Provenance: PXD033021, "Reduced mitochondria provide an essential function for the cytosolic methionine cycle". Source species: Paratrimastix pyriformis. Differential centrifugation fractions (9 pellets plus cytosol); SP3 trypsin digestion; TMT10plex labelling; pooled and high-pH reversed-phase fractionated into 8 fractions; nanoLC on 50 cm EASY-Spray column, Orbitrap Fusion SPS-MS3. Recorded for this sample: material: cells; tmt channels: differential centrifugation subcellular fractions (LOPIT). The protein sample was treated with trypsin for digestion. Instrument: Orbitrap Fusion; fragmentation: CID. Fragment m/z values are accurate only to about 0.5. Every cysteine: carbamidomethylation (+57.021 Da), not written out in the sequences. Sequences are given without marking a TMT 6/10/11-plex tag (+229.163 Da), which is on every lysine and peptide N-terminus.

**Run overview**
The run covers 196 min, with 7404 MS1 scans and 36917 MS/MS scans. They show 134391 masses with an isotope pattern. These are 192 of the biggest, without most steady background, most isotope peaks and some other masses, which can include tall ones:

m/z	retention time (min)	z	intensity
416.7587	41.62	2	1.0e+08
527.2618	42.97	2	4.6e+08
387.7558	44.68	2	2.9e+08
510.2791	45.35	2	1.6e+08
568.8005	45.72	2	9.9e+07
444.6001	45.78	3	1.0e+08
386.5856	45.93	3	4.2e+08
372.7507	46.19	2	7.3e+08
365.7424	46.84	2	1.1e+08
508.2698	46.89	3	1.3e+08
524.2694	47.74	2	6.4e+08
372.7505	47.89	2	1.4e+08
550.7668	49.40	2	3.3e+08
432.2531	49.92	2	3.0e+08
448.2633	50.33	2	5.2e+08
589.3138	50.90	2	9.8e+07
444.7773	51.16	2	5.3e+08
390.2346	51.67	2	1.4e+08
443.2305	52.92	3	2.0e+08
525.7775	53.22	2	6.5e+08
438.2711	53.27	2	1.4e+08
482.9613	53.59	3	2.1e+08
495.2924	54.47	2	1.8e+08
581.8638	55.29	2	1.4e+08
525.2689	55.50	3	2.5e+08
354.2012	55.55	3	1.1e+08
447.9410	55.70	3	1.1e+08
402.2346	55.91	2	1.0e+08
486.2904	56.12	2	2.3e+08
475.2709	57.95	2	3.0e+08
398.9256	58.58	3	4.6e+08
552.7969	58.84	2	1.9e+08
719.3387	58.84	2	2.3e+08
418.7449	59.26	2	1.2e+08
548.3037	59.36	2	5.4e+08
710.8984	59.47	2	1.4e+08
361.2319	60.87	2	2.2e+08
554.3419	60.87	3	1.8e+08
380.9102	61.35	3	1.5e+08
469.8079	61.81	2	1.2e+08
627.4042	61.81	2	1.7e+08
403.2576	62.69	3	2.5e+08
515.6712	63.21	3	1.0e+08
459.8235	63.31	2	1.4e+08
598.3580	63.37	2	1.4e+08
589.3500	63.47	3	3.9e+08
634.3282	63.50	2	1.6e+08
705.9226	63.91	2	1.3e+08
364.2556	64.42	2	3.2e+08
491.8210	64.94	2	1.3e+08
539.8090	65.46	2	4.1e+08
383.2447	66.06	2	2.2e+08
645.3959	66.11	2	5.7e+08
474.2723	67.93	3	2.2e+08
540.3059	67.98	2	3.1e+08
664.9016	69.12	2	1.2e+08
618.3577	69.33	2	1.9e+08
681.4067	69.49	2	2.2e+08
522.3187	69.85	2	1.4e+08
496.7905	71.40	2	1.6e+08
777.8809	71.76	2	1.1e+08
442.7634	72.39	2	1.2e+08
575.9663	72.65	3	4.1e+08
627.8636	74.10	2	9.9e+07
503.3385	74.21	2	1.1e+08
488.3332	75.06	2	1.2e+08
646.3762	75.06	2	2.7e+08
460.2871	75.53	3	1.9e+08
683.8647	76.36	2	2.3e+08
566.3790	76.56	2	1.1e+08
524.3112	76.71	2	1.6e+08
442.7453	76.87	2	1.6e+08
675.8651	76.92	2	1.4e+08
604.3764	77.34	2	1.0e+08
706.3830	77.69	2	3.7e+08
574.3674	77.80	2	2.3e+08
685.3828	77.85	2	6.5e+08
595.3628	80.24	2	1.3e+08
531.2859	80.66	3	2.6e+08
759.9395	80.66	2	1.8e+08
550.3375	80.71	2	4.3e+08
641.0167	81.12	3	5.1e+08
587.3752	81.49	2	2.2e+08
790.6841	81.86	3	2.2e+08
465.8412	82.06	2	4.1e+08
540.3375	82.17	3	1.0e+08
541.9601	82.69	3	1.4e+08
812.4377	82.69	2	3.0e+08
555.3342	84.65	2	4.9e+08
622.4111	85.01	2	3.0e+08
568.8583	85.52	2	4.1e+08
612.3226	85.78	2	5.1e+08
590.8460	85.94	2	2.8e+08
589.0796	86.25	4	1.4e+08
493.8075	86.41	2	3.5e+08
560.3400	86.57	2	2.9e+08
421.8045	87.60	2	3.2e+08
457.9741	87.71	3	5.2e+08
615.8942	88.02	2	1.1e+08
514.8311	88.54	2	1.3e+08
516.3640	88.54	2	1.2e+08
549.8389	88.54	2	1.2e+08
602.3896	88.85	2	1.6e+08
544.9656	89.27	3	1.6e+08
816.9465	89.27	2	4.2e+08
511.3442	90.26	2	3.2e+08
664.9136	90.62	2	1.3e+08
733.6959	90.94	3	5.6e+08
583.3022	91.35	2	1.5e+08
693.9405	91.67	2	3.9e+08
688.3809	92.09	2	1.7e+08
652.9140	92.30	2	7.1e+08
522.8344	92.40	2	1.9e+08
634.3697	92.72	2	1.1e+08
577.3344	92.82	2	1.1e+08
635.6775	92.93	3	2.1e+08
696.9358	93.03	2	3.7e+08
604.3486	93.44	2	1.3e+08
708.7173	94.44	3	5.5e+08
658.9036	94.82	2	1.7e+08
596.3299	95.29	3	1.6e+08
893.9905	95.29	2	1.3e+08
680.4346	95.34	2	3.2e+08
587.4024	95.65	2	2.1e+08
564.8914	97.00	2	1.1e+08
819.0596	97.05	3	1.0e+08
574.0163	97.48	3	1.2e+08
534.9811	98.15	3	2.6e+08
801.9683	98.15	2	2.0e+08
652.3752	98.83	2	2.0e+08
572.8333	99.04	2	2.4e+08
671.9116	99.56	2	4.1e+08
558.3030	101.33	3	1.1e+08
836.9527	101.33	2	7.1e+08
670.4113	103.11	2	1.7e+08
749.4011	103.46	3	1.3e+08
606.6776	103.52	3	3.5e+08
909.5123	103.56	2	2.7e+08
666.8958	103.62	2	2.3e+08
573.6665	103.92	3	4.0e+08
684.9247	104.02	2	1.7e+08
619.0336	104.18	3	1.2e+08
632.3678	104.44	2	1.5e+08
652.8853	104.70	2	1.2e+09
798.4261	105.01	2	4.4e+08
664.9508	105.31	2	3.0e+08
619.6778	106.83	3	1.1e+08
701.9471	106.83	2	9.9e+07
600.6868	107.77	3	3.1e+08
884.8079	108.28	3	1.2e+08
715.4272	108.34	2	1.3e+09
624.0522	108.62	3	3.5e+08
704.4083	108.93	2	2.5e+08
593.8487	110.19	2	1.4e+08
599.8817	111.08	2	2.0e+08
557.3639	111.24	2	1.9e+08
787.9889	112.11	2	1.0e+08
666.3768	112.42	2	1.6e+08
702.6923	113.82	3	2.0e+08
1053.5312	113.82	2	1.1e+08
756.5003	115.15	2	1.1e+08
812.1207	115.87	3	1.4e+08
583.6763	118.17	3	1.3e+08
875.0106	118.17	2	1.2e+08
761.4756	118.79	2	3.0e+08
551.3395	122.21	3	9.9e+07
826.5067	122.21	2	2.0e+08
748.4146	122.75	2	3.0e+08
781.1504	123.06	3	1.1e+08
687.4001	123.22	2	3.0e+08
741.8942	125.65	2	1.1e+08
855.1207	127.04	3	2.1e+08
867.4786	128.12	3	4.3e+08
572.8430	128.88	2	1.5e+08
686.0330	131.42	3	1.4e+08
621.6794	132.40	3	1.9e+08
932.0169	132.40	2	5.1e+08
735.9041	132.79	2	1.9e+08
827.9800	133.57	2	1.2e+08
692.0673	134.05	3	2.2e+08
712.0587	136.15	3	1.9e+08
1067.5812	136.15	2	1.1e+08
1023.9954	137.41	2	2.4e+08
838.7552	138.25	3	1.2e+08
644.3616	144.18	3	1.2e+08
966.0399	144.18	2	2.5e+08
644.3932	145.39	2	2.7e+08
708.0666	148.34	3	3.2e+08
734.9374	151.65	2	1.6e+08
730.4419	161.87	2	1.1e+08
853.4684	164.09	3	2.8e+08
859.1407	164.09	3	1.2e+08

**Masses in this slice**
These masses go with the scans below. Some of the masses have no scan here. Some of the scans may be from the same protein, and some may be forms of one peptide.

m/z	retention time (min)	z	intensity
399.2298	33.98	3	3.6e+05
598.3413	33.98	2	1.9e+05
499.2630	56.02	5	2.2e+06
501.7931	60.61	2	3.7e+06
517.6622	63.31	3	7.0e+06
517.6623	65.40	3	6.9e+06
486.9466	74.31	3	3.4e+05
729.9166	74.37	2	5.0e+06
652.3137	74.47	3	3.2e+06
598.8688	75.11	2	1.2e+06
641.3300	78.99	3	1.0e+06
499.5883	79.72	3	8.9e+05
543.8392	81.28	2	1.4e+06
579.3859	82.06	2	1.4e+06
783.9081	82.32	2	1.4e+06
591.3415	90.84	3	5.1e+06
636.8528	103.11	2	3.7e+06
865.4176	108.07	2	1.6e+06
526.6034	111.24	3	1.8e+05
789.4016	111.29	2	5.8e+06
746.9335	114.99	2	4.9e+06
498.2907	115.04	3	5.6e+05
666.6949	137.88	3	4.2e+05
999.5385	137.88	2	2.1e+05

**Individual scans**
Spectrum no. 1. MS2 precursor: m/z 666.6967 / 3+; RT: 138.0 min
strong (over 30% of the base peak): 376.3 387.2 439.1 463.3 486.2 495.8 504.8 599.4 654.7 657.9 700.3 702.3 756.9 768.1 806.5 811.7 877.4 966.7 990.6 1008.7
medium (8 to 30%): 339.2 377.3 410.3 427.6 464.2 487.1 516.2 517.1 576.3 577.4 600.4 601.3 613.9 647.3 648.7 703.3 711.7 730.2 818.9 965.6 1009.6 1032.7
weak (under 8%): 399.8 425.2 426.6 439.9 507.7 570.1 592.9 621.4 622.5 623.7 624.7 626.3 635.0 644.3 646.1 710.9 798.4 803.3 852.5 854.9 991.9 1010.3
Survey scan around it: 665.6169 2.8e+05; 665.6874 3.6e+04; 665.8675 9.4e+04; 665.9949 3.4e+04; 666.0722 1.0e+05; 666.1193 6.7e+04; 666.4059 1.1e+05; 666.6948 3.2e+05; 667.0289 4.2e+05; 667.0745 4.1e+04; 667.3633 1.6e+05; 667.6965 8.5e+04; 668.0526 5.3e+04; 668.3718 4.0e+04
Fragment ions: 387.2 is y3 +PDR | 486.2 is y4 +V | 599.4 is y5 +I | 798.4 is y7 +QA | 399.8 is y7(2+) | 1008.7 is y9 +PL | 504.8 is y9(2+) | 635.0 is y11(2+) +FI | 730.2 is b4 | 877.4 is b5 +F | 990.6 is b6 +I | 601.3 is b8(2+) +PL | 700.3 is b10(2+) +QA | 806.5 is b12(2+) +IV | 854.9 is b13(2+) +P | 487.1 is y4 isotope | 600.4 is y5 isotope | 1009.6 is y9 isotope
Call: CPENFIPLQAIVPDR (confidence 95%)
Source protein: 4Fe-4S dicluster domain-containing protein (PAPYR_4505, A0ABQ8UKW8)

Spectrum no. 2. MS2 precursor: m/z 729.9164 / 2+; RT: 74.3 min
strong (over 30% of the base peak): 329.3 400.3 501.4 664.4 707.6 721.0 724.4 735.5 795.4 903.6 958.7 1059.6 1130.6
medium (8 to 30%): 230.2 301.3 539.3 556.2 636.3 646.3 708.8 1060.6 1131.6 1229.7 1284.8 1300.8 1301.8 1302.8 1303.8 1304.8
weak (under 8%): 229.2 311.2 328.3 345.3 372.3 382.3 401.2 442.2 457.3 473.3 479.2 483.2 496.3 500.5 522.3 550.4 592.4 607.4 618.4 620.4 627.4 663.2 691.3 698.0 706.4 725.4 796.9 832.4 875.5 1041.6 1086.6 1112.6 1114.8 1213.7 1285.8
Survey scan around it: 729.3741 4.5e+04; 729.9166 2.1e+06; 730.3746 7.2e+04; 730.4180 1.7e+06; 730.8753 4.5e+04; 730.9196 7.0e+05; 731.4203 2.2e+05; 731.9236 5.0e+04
Fragment ions: 345.3 is y3 +VAR | 556.2 is y5 +PN | 627.4 is y6 +A | 724.4 is y7 +P | 795.4 is y8 +A | 958.7 is y9 +Y | 1059.6 is y10 +T | 1130.6 is y11 +A | 329.3 is b1 +V | 400.3 is b2 +A | 501.4 is b3 +T | 664.4 is b4 +Y | 735.5 is b5 +A | 832.4 is b6 +P | 903.6 is b7 +A | 1114.8 is b9 +PN | 1213.7 is b10 +V | 1284.8 is b11 +A | 229.2 is y2-NH3 | 328.3 is y3-NH3 | 539.3 is y5-NH3 | 706.4 is y7-H2O | 1041.6 is y10-H2O | 1112.6 is y11-H2O | 382.3 is b2-H2O | 483.2 is b3-H2O | 646.3 is b4-H2O | 301.3 is a1 | 372.3 is a2 | 473.3 is a3 | 636.3 is a4 | 875.5 is a7 | 1086.6 is a9 | 721.0 is precursor-H2O(2+) | 401.2 is b2 isotope | 725.4 is y7 isotope | 1060.6 is y10 isotope | 1131.6 is y11 isotope | 1285.8 is b11 isotope
Call: VATYAPAPNVAR (confidence 99%)
Source protein: 66 kDa stress protein (PAPYR_7078, A0ABQ8UDW7)

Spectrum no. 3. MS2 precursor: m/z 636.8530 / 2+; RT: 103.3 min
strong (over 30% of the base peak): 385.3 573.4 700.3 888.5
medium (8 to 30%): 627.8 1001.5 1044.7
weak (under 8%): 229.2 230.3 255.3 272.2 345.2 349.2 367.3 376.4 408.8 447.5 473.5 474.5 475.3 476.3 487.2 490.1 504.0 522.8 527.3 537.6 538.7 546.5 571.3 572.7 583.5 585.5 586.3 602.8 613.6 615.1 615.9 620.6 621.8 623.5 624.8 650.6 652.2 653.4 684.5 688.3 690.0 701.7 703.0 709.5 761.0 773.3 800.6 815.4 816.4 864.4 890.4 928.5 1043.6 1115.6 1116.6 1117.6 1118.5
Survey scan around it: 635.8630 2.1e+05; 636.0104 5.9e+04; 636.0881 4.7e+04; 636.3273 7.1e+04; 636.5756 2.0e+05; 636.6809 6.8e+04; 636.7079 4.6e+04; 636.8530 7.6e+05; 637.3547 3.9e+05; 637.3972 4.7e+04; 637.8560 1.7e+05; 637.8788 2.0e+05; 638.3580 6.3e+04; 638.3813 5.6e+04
Fragment ions: 272.2 is y2 +PR | 385.3 is y3 +L | 700.3 is y6 +SLD | 815.4 is y7 +D | 928.5 is y8 +L | 345.2 is b1 +D | 573.4 is b3 +LD | 888.5 is b6 +SLD | 1001.5 is b7 +L | 255.3 is y2-NH3 | 367.3 is y3-H2O | 627.8 is precursor-H2O(2+)
Call: DLDSLDLPR (confidence 99%)
Source protein: NEDD8-conjugating enzyme UBC12 (PAPYR_7499, A0ABQ8UCW9)

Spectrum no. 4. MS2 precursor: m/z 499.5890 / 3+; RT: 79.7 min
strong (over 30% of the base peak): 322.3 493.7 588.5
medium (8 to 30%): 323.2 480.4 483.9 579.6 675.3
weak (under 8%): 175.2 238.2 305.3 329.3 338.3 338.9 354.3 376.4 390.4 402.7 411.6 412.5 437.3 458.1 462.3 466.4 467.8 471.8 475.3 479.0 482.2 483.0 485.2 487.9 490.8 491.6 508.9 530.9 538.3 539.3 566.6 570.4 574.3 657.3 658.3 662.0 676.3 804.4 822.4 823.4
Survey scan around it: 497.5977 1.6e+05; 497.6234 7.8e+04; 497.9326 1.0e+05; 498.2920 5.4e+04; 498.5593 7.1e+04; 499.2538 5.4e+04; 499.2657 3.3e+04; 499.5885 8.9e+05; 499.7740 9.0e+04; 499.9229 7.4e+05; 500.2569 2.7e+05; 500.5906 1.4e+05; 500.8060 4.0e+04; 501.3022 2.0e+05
Fragment ions: 322.3 is y2 +FR | 538.3 is y4 +TD | 574.3 is b3 +CIA | 480.4 is b6(2+) +TFH | 530.9 is b7(2+) +T | 588.5 is b8(2+) +D | 579.6 is b8-H2O(2+) | 675.3 is y5 or b4 | 493.7 is precursor-H2O(3+) | 539.3 is y4 isotope
Call: CIATFHTDFR (confidence 99%)
Source protein: Nitroreductase family (PAPYR_3425, A0ABQ8URP8)

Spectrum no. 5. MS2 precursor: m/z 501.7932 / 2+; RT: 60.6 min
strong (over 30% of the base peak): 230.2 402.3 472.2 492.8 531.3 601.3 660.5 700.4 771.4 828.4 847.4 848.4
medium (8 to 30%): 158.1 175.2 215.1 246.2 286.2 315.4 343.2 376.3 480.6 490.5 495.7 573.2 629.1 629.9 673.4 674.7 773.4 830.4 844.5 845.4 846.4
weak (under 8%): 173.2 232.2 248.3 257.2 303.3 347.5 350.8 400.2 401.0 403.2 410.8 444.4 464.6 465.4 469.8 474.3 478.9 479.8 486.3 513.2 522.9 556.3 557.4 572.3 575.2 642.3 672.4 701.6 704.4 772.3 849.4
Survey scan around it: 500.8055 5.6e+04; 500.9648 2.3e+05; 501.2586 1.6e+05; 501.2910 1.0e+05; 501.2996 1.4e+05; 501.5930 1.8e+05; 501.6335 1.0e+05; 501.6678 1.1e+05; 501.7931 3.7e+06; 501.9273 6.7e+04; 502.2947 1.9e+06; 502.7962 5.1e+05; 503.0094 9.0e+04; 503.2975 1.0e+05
Fragment ions: 175.2 is y1 +R | 232.2 is y2 +G | 303.3 is y3 +A | 402.3 is y4 +V | 531.3 is y5 +E | 660.5 is y6 +E | 343.2 is b1 +L | 472.2 is b2 +E | 601.3 is b3 +E | 700.4 is b4 +V | 771.4 is b5 +A | 828.4 is b6 +G | 158.1 is y1-NH3 | 215.1 is y2-NH3 | 286.2 is y3-NH3 | 513.2 is y5-H2O | 642.3 is y6-H2O | 315.4 is a1 | 444.4 is a2 | 573.2 is a3 | 672.4 is a4 | 492.8 is precursor-H2O(2+) | 403.2 is y4 isotope | 772.3 is b5 isotope
Call: LEEVAGR (confidence 99%)
Source protein: Pre-mRNA-processing factor 6 (PAPYR_10088, A0ABQ8U8E7)

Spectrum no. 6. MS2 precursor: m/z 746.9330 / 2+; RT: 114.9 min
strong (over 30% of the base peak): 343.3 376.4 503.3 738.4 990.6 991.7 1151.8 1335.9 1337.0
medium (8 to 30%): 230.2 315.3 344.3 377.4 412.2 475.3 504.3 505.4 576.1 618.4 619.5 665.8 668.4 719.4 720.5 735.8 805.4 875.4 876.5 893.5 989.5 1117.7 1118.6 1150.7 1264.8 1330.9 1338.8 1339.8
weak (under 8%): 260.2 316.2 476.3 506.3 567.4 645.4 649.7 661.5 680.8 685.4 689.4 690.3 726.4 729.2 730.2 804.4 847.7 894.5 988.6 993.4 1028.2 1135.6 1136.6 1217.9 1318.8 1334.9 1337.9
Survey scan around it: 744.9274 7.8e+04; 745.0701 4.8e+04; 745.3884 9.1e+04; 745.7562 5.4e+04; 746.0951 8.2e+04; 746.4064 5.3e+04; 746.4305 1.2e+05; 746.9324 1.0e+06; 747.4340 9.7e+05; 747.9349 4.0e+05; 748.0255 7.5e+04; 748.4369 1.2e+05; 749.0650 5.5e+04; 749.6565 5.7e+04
Fragment ions: 376.4 is y1 +K | 505.4 is y2 +E | 618.4 is y3 +L | 689.4 is y4 +A | 893.5 is y6 +FG | 990.6 is y7 +P | 1150.7 is y8 +C | 576.1 is y8(2+) | 343.3 is b1 +L | 503.3 is b2 +C | 804.4 is b5 +PFG | 875.4 is b6 +A | 988.6 is b7 +L | 1117.7 is b8 +E | 876.5 is y6-NH3 | 315.3 is a1 | 475.3 is a2 | 719.4 is a4 | 377.4 is y1 isotope | 894.5 is y6 isotope
Call: LCPFGALEK (confidence 99%)
Source protein: 4Fe-4S dicluster domain-containing protein (PAPYR_4505, A0ABQ8UKW8)

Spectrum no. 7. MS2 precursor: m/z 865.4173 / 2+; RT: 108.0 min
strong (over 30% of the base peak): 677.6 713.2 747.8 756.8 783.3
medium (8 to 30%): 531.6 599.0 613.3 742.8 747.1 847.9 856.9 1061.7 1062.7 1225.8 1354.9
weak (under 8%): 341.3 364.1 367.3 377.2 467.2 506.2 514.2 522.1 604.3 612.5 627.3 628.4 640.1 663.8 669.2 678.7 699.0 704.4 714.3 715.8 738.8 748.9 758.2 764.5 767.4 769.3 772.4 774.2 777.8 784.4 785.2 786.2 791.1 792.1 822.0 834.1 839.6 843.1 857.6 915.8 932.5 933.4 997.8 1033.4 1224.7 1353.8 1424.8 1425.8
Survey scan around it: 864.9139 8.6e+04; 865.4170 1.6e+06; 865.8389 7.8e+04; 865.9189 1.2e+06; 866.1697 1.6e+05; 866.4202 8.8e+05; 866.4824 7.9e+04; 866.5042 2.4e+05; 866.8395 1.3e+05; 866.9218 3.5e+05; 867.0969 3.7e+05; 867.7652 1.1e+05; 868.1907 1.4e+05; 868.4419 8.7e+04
Fragment ions: 377.2 is y4 | 506.2 is y5 +E | 669.2 is y6 +Y | 367.3 is b1 +H | 514.2 is b2 +F | 627.3 is b3 +L | 932.5 is b6 +GTF | 1061.7 is b7 +E | 531.6 is b7(2+) | 1224.7 is b8 +Y | 613.3 is b8(2+) | 1353.8 is b9 +E | 677.6 is b9(2+) | 1424.8 is b10 +A | 713.2 is b10(2+) | 756.8 is b11(2+) +S | 628.4 is b3 isotope
Call: HFLGTFEYEASAE (confidence 99%)
Source protein: Uncharacterized protein (PAPYR_1066, A0ABQ8UTG9)

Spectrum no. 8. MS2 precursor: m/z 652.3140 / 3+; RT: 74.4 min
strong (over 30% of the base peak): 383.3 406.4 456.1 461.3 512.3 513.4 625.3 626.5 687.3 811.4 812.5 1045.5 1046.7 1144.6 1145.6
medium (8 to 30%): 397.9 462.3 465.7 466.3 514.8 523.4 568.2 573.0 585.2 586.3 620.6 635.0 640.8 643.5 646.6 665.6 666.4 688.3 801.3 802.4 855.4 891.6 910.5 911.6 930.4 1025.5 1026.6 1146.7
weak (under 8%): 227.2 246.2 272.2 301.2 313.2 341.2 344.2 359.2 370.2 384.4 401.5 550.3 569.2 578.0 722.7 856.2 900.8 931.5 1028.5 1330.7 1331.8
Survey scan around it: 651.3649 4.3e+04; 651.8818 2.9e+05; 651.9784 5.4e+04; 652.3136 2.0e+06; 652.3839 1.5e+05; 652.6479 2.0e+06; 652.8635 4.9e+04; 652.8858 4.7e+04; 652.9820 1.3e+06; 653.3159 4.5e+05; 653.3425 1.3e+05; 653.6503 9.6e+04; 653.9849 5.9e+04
Fragment ions: 246.2 is y2 +AR | 383.3 is y3 +H | 512.3 is y4 +E | 625.3 is y5 +I | 313.2 is y5(2+) | 811.4 is y6 +W | 406.4 is y6(2+) | 910.5 is y7 +V | 456.1 is y7(2+) | 1025.5 is y8 +D | 578.0 is y9(2+) +E | 635.0 is y10(2+) +N | 301.2 is b1 +A | 461.3 is b2 +C | 687.3 is b4 +PE | 344.2 is b4(2+) | 801.3 is b5 +N | 930.4 is b6 +E | 1045.5 is b7 +D | 523.4 is b7(2+) | 1144.6 is b8 +V | 573.0 is b8(2+) | 1330.7 is b9 +W | 665.6 is b9(2+) | 855.4 is b12(2+) +IEH | 1028.5 is b7-NH3 | 646.6 is precursor-H2O(3+) | 384.4 is y3 isotope | 462.3 is b2 isotope | 626.5 is y5 isotope | 688.3 is b4 isotope | 1026.6 is y8 isotope | 1145.6 is b8 isotope | 1331.8 is b9 isotope
Call: ACPENEDVWIEHAR (confidence 99%)
Source protein: Pre-mRNA-processing factor 6 (PAPYR_10088, A0ABQ8U8E7)

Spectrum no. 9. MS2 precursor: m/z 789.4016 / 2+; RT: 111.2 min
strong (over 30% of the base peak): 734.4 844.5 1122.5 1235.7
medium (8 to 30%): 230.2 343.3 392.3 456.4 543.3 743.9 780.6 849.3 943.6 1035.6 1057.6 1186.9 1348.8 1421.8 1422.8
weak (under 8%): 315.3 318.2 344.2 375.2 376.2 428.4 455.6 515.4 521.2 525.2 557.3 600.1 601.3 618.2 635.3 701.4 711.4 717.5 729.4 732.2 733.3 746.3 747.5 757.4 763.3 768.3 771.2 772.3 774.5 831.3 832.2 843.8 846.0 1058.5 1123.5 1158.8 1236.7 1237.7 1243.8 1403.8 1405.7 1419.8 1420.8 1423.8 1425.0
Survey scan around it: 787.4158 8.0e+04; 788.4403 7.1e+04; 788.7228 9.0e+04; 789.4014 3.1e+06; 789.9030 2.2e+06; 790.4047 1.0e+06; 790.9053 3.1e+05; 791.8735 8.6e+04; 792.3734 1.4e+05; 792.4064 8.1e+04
Fragment ions: 392.3 is y3 +GCR | 521.2 is y4 +E | 635.3 is y5 +N | 734.4 is y6 +V | 849.3 is y7 +D | 1035.6 is y8 +W | 1122.5 is y9 +S | 1235.7 is y10 +L | 343.3 is b1 +L | 456.4 is b2 +L | 543.3 is b3 +S | 729.4 is b4 +W | 844.5 is b5 +D | 943.6 is b6 +V | 1057.6 is b7 +N | 1186.9 is b8 +E | 1243.8 is b9 +G | 1403.8 is b10 +C | 375.2 is y3-NH3 | 717.5 is y6-NH3 | 831.3 is y7-H2O | 711.4 is b4-H2O | 315.3 is a1 | 428.4 is a2 | 701.4 is a4 | 1158.8 is a8 | 780.6 is precursor-H2O(2+) | 1058.5 is b7 isotope | 1123.5 is y9 isotope | 1236.7 is y10 isotope
Call: LLSWDVNEGCR (confidence 99%)
Source protein: 66 kDa stress protein (PAPYR_7078, A0ABQ8UDW7)

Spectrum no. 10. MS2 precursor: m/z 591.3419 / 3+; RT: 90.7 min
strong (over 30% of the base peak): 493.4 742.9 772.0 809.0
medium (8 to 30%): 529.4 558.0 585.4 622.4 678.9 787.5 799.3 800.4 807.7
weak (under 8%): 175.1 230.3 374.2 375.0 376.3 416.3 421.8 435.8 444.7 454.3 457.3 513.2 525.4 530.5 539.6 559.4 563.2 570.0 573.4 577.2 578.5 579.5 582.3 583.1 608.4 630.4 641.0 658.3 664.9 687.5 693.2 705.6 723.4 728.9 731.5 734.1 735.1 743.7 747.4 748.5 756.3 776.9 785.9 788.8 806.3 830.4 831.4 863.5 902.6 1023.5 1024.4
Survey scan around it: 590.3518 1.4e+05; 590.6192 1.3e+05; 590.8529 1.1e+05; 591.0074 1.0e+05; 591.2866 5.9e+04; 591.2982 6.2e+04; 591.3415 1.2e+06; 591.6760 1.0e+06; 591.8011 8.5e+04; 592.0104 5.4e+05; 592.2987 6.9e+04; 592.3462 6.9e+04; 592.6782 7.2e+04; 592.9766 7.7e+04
Fragment ions: 175.1 is y1 +R | 529.4 is y4 +LQI | 658.3 is y5 +E | 787.5 is y6 +E | 902.6 is y7 +D | 630.4 is y8(2+) +K | 723.4 is y9(2+) +W | 513.2 is b2 +PW | 435.8 is b3(2+) +K | 493.4 is b4(2+) +D | 558.0 is b5(2+) +E | 622.4 is b6(2+) +E | 678.9 is b7(2+) +L | 742.9 is b8(2+) +Q | 799.3 is b9(2+) +I | 585.4 is precursor-H2O(3+) | 530.5 is y4 isotope
Call: PWKDEELQIR (confidence 99%)
Source protein: Uncharacterized protein (PAPYR_1066, A0ABQ8UTG9)

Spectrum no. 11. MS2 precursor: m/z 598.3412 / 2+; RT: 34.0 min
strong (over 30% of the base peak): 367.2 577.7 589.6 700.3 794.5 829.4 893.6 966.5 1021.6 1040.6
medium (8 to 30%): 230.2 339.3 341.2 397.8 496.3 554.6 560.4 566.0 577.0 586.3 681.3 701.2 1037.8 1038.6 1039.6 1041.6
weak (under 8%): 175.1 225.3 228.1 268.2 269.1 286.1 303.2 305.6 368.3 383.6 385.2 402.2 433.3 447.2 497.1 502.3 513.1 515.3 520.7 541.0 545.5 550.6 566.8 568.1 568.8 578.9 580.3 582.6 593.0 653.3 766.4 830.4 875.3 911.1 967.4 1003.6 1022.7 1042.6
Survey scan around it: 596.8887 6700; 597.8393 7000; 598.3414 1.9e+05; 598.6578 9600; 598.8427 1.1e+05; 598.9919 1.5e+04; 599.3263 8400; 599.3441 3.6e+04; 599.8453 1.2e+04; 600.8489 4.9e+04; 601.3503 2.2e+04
Fragment ions: 175.1 is y1 +R | 303.2 is y2 +Q | 402.2 is y3 +V | 515.3 is y4 +L | 586.3 is y5 +A | 700.3 is y6 +N | 829.4 is y7 +E | 367.2 is b1 +H | 496.3 is b2 +E | 681.3 is b4 +NA | 341.2 is b4(2+) | 794.5 is b5 +L | 397.8 is b5(2+) | 893.6 is b6 +V | 1021.6 is b7 +Q | 286.1 is y2-NH3 | 385.2 is y3-NH3 | 1003.6 is b7-H2O | 339.3 is a1 | 766.4 is a5 | 589.6 is precursor-H2O(2+) | 368.3 is b1 isotope | 701.2 is y6 isotope | 830.4 is y7 isotope | 1022.7 is b7 isotope
Call: HENALVQR (confidence 99%)
Source protein: Nitroreductase family (PAPYR_3425, A0ABQ8URP8)

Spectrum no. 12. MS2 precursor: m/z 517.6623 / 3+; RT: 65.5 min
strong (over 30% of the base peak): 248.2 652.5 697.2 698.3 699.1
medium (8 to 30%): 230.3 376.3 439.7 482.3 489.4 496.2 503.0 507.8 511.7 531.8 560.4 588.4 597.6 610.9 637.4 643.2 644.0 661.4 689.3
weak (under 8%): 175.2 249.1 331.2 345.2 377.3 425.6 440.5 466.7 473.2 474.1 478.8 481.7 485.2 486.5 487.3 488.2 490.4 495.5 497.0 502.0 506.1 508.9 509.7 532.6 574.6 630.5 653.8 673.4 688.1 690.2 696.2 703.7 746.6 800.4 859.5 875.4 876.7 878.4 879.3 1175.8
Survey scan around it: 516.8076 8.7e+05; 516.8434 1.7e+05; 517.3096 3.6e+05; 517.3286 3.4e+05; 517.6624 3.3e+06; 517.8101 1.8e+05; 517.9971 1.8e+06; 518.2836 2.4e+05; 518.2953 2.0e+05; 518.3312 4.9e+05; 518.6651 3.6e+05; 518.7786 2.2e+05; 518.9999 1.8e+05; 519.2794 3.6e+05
Fragment ions: 376.3 is y1 +K | 489.4 is y2 +L | 503.0 is y6(2+) | 482.3 is b6(2+) | 531.8 is b7(2+) +V | 331.2 is a1 | 588.4 is y3 or b8(2+) | 511.7 is precursor-H2O(3+) | 377.3 is y1 isotope | 490.4 is y2 isotope
Call: ETSRLFVLK (confidence 25%); alternatively none of these (confidence 75%)
Source protein: non-specific serine/threonine protein kinase (PAPYR_9263, A0ABQ8UBB9), if the peptide is right

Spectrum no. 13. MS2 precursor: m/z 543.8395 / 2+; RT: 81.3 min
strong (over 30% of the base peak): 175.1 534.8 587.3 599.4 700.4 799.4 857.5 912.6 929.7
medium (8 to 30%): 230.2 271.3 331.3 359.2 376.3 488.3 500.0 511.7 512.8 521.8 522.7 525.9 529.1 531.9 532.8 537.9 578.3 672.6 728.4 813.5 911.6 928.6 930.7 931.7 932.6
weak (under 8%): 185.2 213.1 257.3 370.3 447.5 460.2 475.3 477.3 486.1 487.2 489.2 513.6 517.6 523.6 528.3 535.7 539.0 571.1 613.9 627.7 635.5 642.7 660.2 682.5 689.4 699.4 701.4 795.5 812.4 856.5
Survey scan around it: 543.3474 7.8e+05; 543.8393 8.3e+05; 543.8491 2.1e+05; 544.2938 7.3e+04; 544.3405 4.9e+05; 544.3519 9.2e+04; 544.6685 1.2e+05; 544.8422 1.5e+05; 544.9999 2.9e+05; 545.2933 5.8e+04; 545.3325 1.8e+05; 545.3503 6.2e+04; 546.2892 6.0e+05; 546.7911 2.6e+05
Fragment ions: none made
Call: unknown

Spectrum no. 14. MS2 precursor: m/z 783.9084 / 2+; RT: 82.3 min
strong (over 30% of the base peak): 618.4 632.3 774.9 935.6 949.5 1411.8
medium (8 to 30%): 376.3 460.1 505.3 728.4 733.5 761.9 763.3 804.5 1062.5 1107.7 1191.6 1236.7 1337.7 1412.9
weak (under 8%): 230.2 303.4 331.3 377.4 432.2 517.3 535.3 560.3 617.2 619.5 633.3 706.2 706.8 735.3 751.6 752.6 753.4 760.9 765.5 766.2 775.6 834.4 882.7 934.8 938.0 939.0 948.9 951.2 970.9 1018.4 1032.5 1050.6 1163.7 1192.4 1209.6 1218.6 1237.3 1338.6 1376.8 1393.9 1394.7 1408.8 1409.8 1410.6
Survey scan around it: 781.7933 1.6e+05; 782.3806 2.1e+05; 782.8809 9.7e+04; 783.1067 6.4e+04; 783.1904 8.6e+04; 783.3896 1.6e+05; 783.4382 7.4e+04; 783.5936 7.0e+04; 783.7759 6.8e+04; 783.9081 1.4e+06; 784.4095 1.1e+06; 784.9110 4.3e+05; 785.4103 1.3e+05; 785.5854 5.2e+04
Fragment ions: 376.3 is y1 +K | 505.3 is y2 +E | 618.4 is y3 +L | 733.5 is y4 +D | 804.5 is y5 +A | 935.6 is y6 +M | 1050.6 is y7 +D | 1107.7 is y8 +G | 1236.7 is y9 +E | 331.3 is b1 +T | 460.1 is b2 +E | 517.3 is b3 +G | 632.3 is b4 +D | 763.3 is b5 +M | 834.4 is b6 +A | 949.5 is b7 +D | 1062.5 is b8 +L | 1191.6 is b9 +E | 1032.5 is y7-H2O | 1218.6 is y9-H2O | 303.4 is a1 | 1163.7 is a9 | 774.9 is precursor-H2O(2+) | 377.4 is y1 isotope | 619.5 is y3 isotope | 633.3 is b4 isotope | 1192.4 is b9 isotope
Call: TEGDMADLEK (confidence 99%)
Source protein: Pre-mRNA-processing factor 6 (PAPYR_10088, A0ABQ8U8E7)

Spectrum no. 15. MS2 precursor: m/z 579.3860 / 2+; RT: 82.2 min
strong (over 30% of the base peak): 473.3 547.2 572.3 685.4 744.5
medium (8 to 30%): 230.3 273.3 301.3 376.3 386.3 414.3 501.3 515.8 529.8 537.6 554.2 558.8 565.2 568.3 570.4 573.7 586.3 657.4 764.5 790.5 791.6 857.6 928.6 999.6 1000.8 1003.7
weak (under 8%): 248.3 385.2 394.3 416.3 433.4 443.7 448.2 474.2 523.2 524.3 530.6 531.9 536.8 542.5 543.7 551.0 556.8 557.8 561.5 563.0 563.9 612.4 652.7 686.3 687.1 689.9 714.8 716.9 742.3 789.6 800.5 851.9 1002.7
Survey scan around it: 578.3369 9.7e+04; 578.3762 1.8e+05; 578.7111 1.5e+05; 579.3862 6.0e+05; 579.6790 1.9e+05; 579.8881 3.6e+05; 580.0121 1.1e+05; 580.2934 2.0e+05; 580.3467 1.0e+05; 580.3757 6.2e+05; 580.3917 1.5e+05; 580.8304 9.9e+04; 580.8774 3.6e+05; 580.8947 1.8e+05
Fragment ions: 376.3 is y1 +K | 586.3 is y3 +LP | 657.4 is y4 +A | 744.5 is y5 +S | 857.6 is y6 +I | 301.3 is b1 +A | 414.3 is b2 +I | 501.3 is b3 +S | 572.3 is b4 +A | 685.4 is b5 +L | 568.3 is y3-H2O | 764.5 is b6-H2O | 273.3 is a1 | 386.3 is a2 | 473.3 is y2 or a3 | 570.4 is precursor-H2O(2+) | 686.3 is b5 isotope
Call: AISALPK (confidence 99%)
Source protein: 4Fe-4S dicluster domain-containing protein (PAPYR_4505, A0ABQ8UKW8)

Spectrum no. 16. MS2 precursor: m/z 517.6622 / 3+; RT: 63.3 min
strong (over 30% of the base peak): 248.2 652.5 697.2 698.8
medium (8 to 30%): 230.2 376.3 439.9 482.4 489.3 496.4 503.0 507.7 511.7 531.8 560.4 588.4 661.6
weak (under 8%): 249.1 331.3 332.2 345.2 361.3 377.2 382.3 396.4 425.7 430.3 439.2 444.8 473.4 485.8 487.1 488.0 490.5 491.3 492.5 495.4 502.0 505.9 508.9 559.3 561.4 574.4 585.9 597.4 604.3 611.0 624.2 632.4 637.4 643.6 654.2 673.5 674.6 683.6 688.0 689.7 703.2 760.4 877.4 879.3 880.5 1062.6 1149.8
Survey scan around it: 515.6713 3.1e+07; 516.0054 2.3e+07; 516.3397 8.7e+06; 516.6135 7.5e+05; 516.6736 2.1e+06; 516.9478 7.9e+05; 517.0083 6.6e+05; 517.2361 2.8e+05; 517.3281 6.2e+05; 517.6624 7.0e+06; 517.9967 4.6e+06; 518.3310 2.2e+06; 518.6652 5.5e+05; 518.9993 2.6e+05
Fragment ions: 376.3 is y1 +K | 489.3 is y2 +L | 503.0 is y6(2+) | 482.4 is b6(2+) | 1062.6 is b7 +V | 531.8 is b7(2+) | 473.4 is b6-H2O(2+) | 331.3 is a1 | 588.4 is y3 or b8(2+) | 511.7 is precursor-H2O(3+) | 377.2 is y1 isotope | 490.5 is y2 isotope
Call: ETSRLFVLK (confidence 55%); alternatively none of these (confidence 45%)
Source protein: non-specific serine/threonine protein kinase (PAPYR_9263, A0ABQ8UBB9), if the peptide is right

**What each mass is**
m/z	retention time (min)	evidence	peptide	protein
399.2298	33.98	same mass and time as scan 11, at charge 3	HENALVQR	Nitroreductase family (A0ABQ8URP8)
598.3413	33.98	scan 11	HENALVQR	Nitroreductase family (A0ABQ8URP8)
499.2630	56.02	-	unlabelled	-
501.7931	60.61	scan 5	LEEVAGR	Pre-mRNA-processing factor 6 (A0ABQ8U8E7)
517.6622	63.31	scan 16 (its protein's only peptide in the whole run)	ETSRLFVLK (uncertain)	non-specific serine/threonine protein kinase (A0ABQ8UBB9), if the peptide is right (rests on one peptide)
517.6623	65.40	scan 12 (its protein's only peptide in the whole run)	ETSRLFVLK (only a guess)	non-specific serine/threonine protein kinase (A0ABQ8UBB9), if the peptide is right (rests on one peptide)
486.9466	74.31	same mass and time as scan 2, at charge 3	VATYAPAPNVAR	66 kDa stress protein (A0ABQ8UDW7)
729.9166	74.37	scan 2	VATYAPAPNVAR	66 kDa stress protein (A0ABQ8UDW7)
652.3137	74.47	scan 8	ACPENEDVWIEHAR	Pre-mRNA-processing factor 6 (A0ABQ8U8E7)
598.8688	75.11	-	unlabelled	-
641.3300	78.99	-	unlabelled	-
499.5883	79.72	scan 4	CIATFHTDFR	Nitroreductase family (A0ABQ8URP8)
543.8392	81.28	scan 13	unlabelled	-
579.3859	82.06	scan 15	AISALPK	4Fe-4S dicluster domain-containing protein (A0ABQ8UKW8)
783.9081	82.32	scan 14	TEGDMADLEK	Pre-mRNA-processing factor 6 (A0ABQ8U8E7)
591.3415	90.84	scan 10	PWKDEELQIR	Uncharacterized protein (A0ABQ8UTG9)
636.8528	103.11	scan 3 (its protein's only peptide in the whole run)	DLDSLDLPR	NEDD8-conjugating enzyme UBC12 (A0ABQ8UCW9) (rests on one peptide)
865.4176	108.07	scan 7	HFLGTFEYEASAE	Uncharacterized protein (A0ABQ8UTG9)
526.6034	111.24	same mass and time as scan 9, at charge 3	LLSWDVNEGCR	66 kDa stress protein (A0ABQ8UDW7)
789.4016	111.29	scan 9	LLSWDVNEGCR	66 kDa stress protein (A0ABQ8UDW7)
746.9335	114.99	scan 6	LCPFGALEK	4Fe-4S dicluster domain-containing protein (A0ABQ8UKW8)
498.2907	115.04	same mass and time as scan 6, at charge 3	LCPFGALEK	4Fe-4S dicluster domain-containing protein (A0ABQ8UKW8)
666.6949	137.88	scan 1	CPENFIPLQAIVPDR	4Fe-4S dicluster domain-containing protein (A0ABQ8UKW8)
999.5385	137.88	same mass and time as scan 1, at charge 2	CPENFIPLQAIVPDR	4Fe-4S dicluster domain-containing protein (A0ABQ8UKW8)

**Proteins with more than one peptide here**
- Scans 1, 6 and 15: 3 peptides of 4Fe-4S dicluster domain-containing protein (PAPYR_4505, A0ABQ8UKW8). These scans cover residues 97-103, 147-161 and 236-244 of its 342 residues.
- Scans 2 and 9: 2 peptides of 66 kDa stress protein (PAPYR_7078, A0ABQ8UDW7). These scans cover residues 5-16 and 346-356 of its 651 residues.
- Scans 4 and 11: 2 peptides of Nitroreductase family (PAPYR_3425, A0ABQ8URP8). These scans cover residues 68-75 and 84-93 of its 225 residues.
- Scans 5, 8 and 14: 3 peptides of Pre-mRNA-processing factor 6 (PAPYR_10088, A0ABQ8U8E7). These scans cover residues 243-252, 277-283 and 297-310 of its 373 residues.
- Scans 7 and 10: 2 peptides of Uncharacterized protein (PAPYR_1066, A0ABQ8UTG9). These scans cover residues 2-11 and 226-238 of its 238 residues.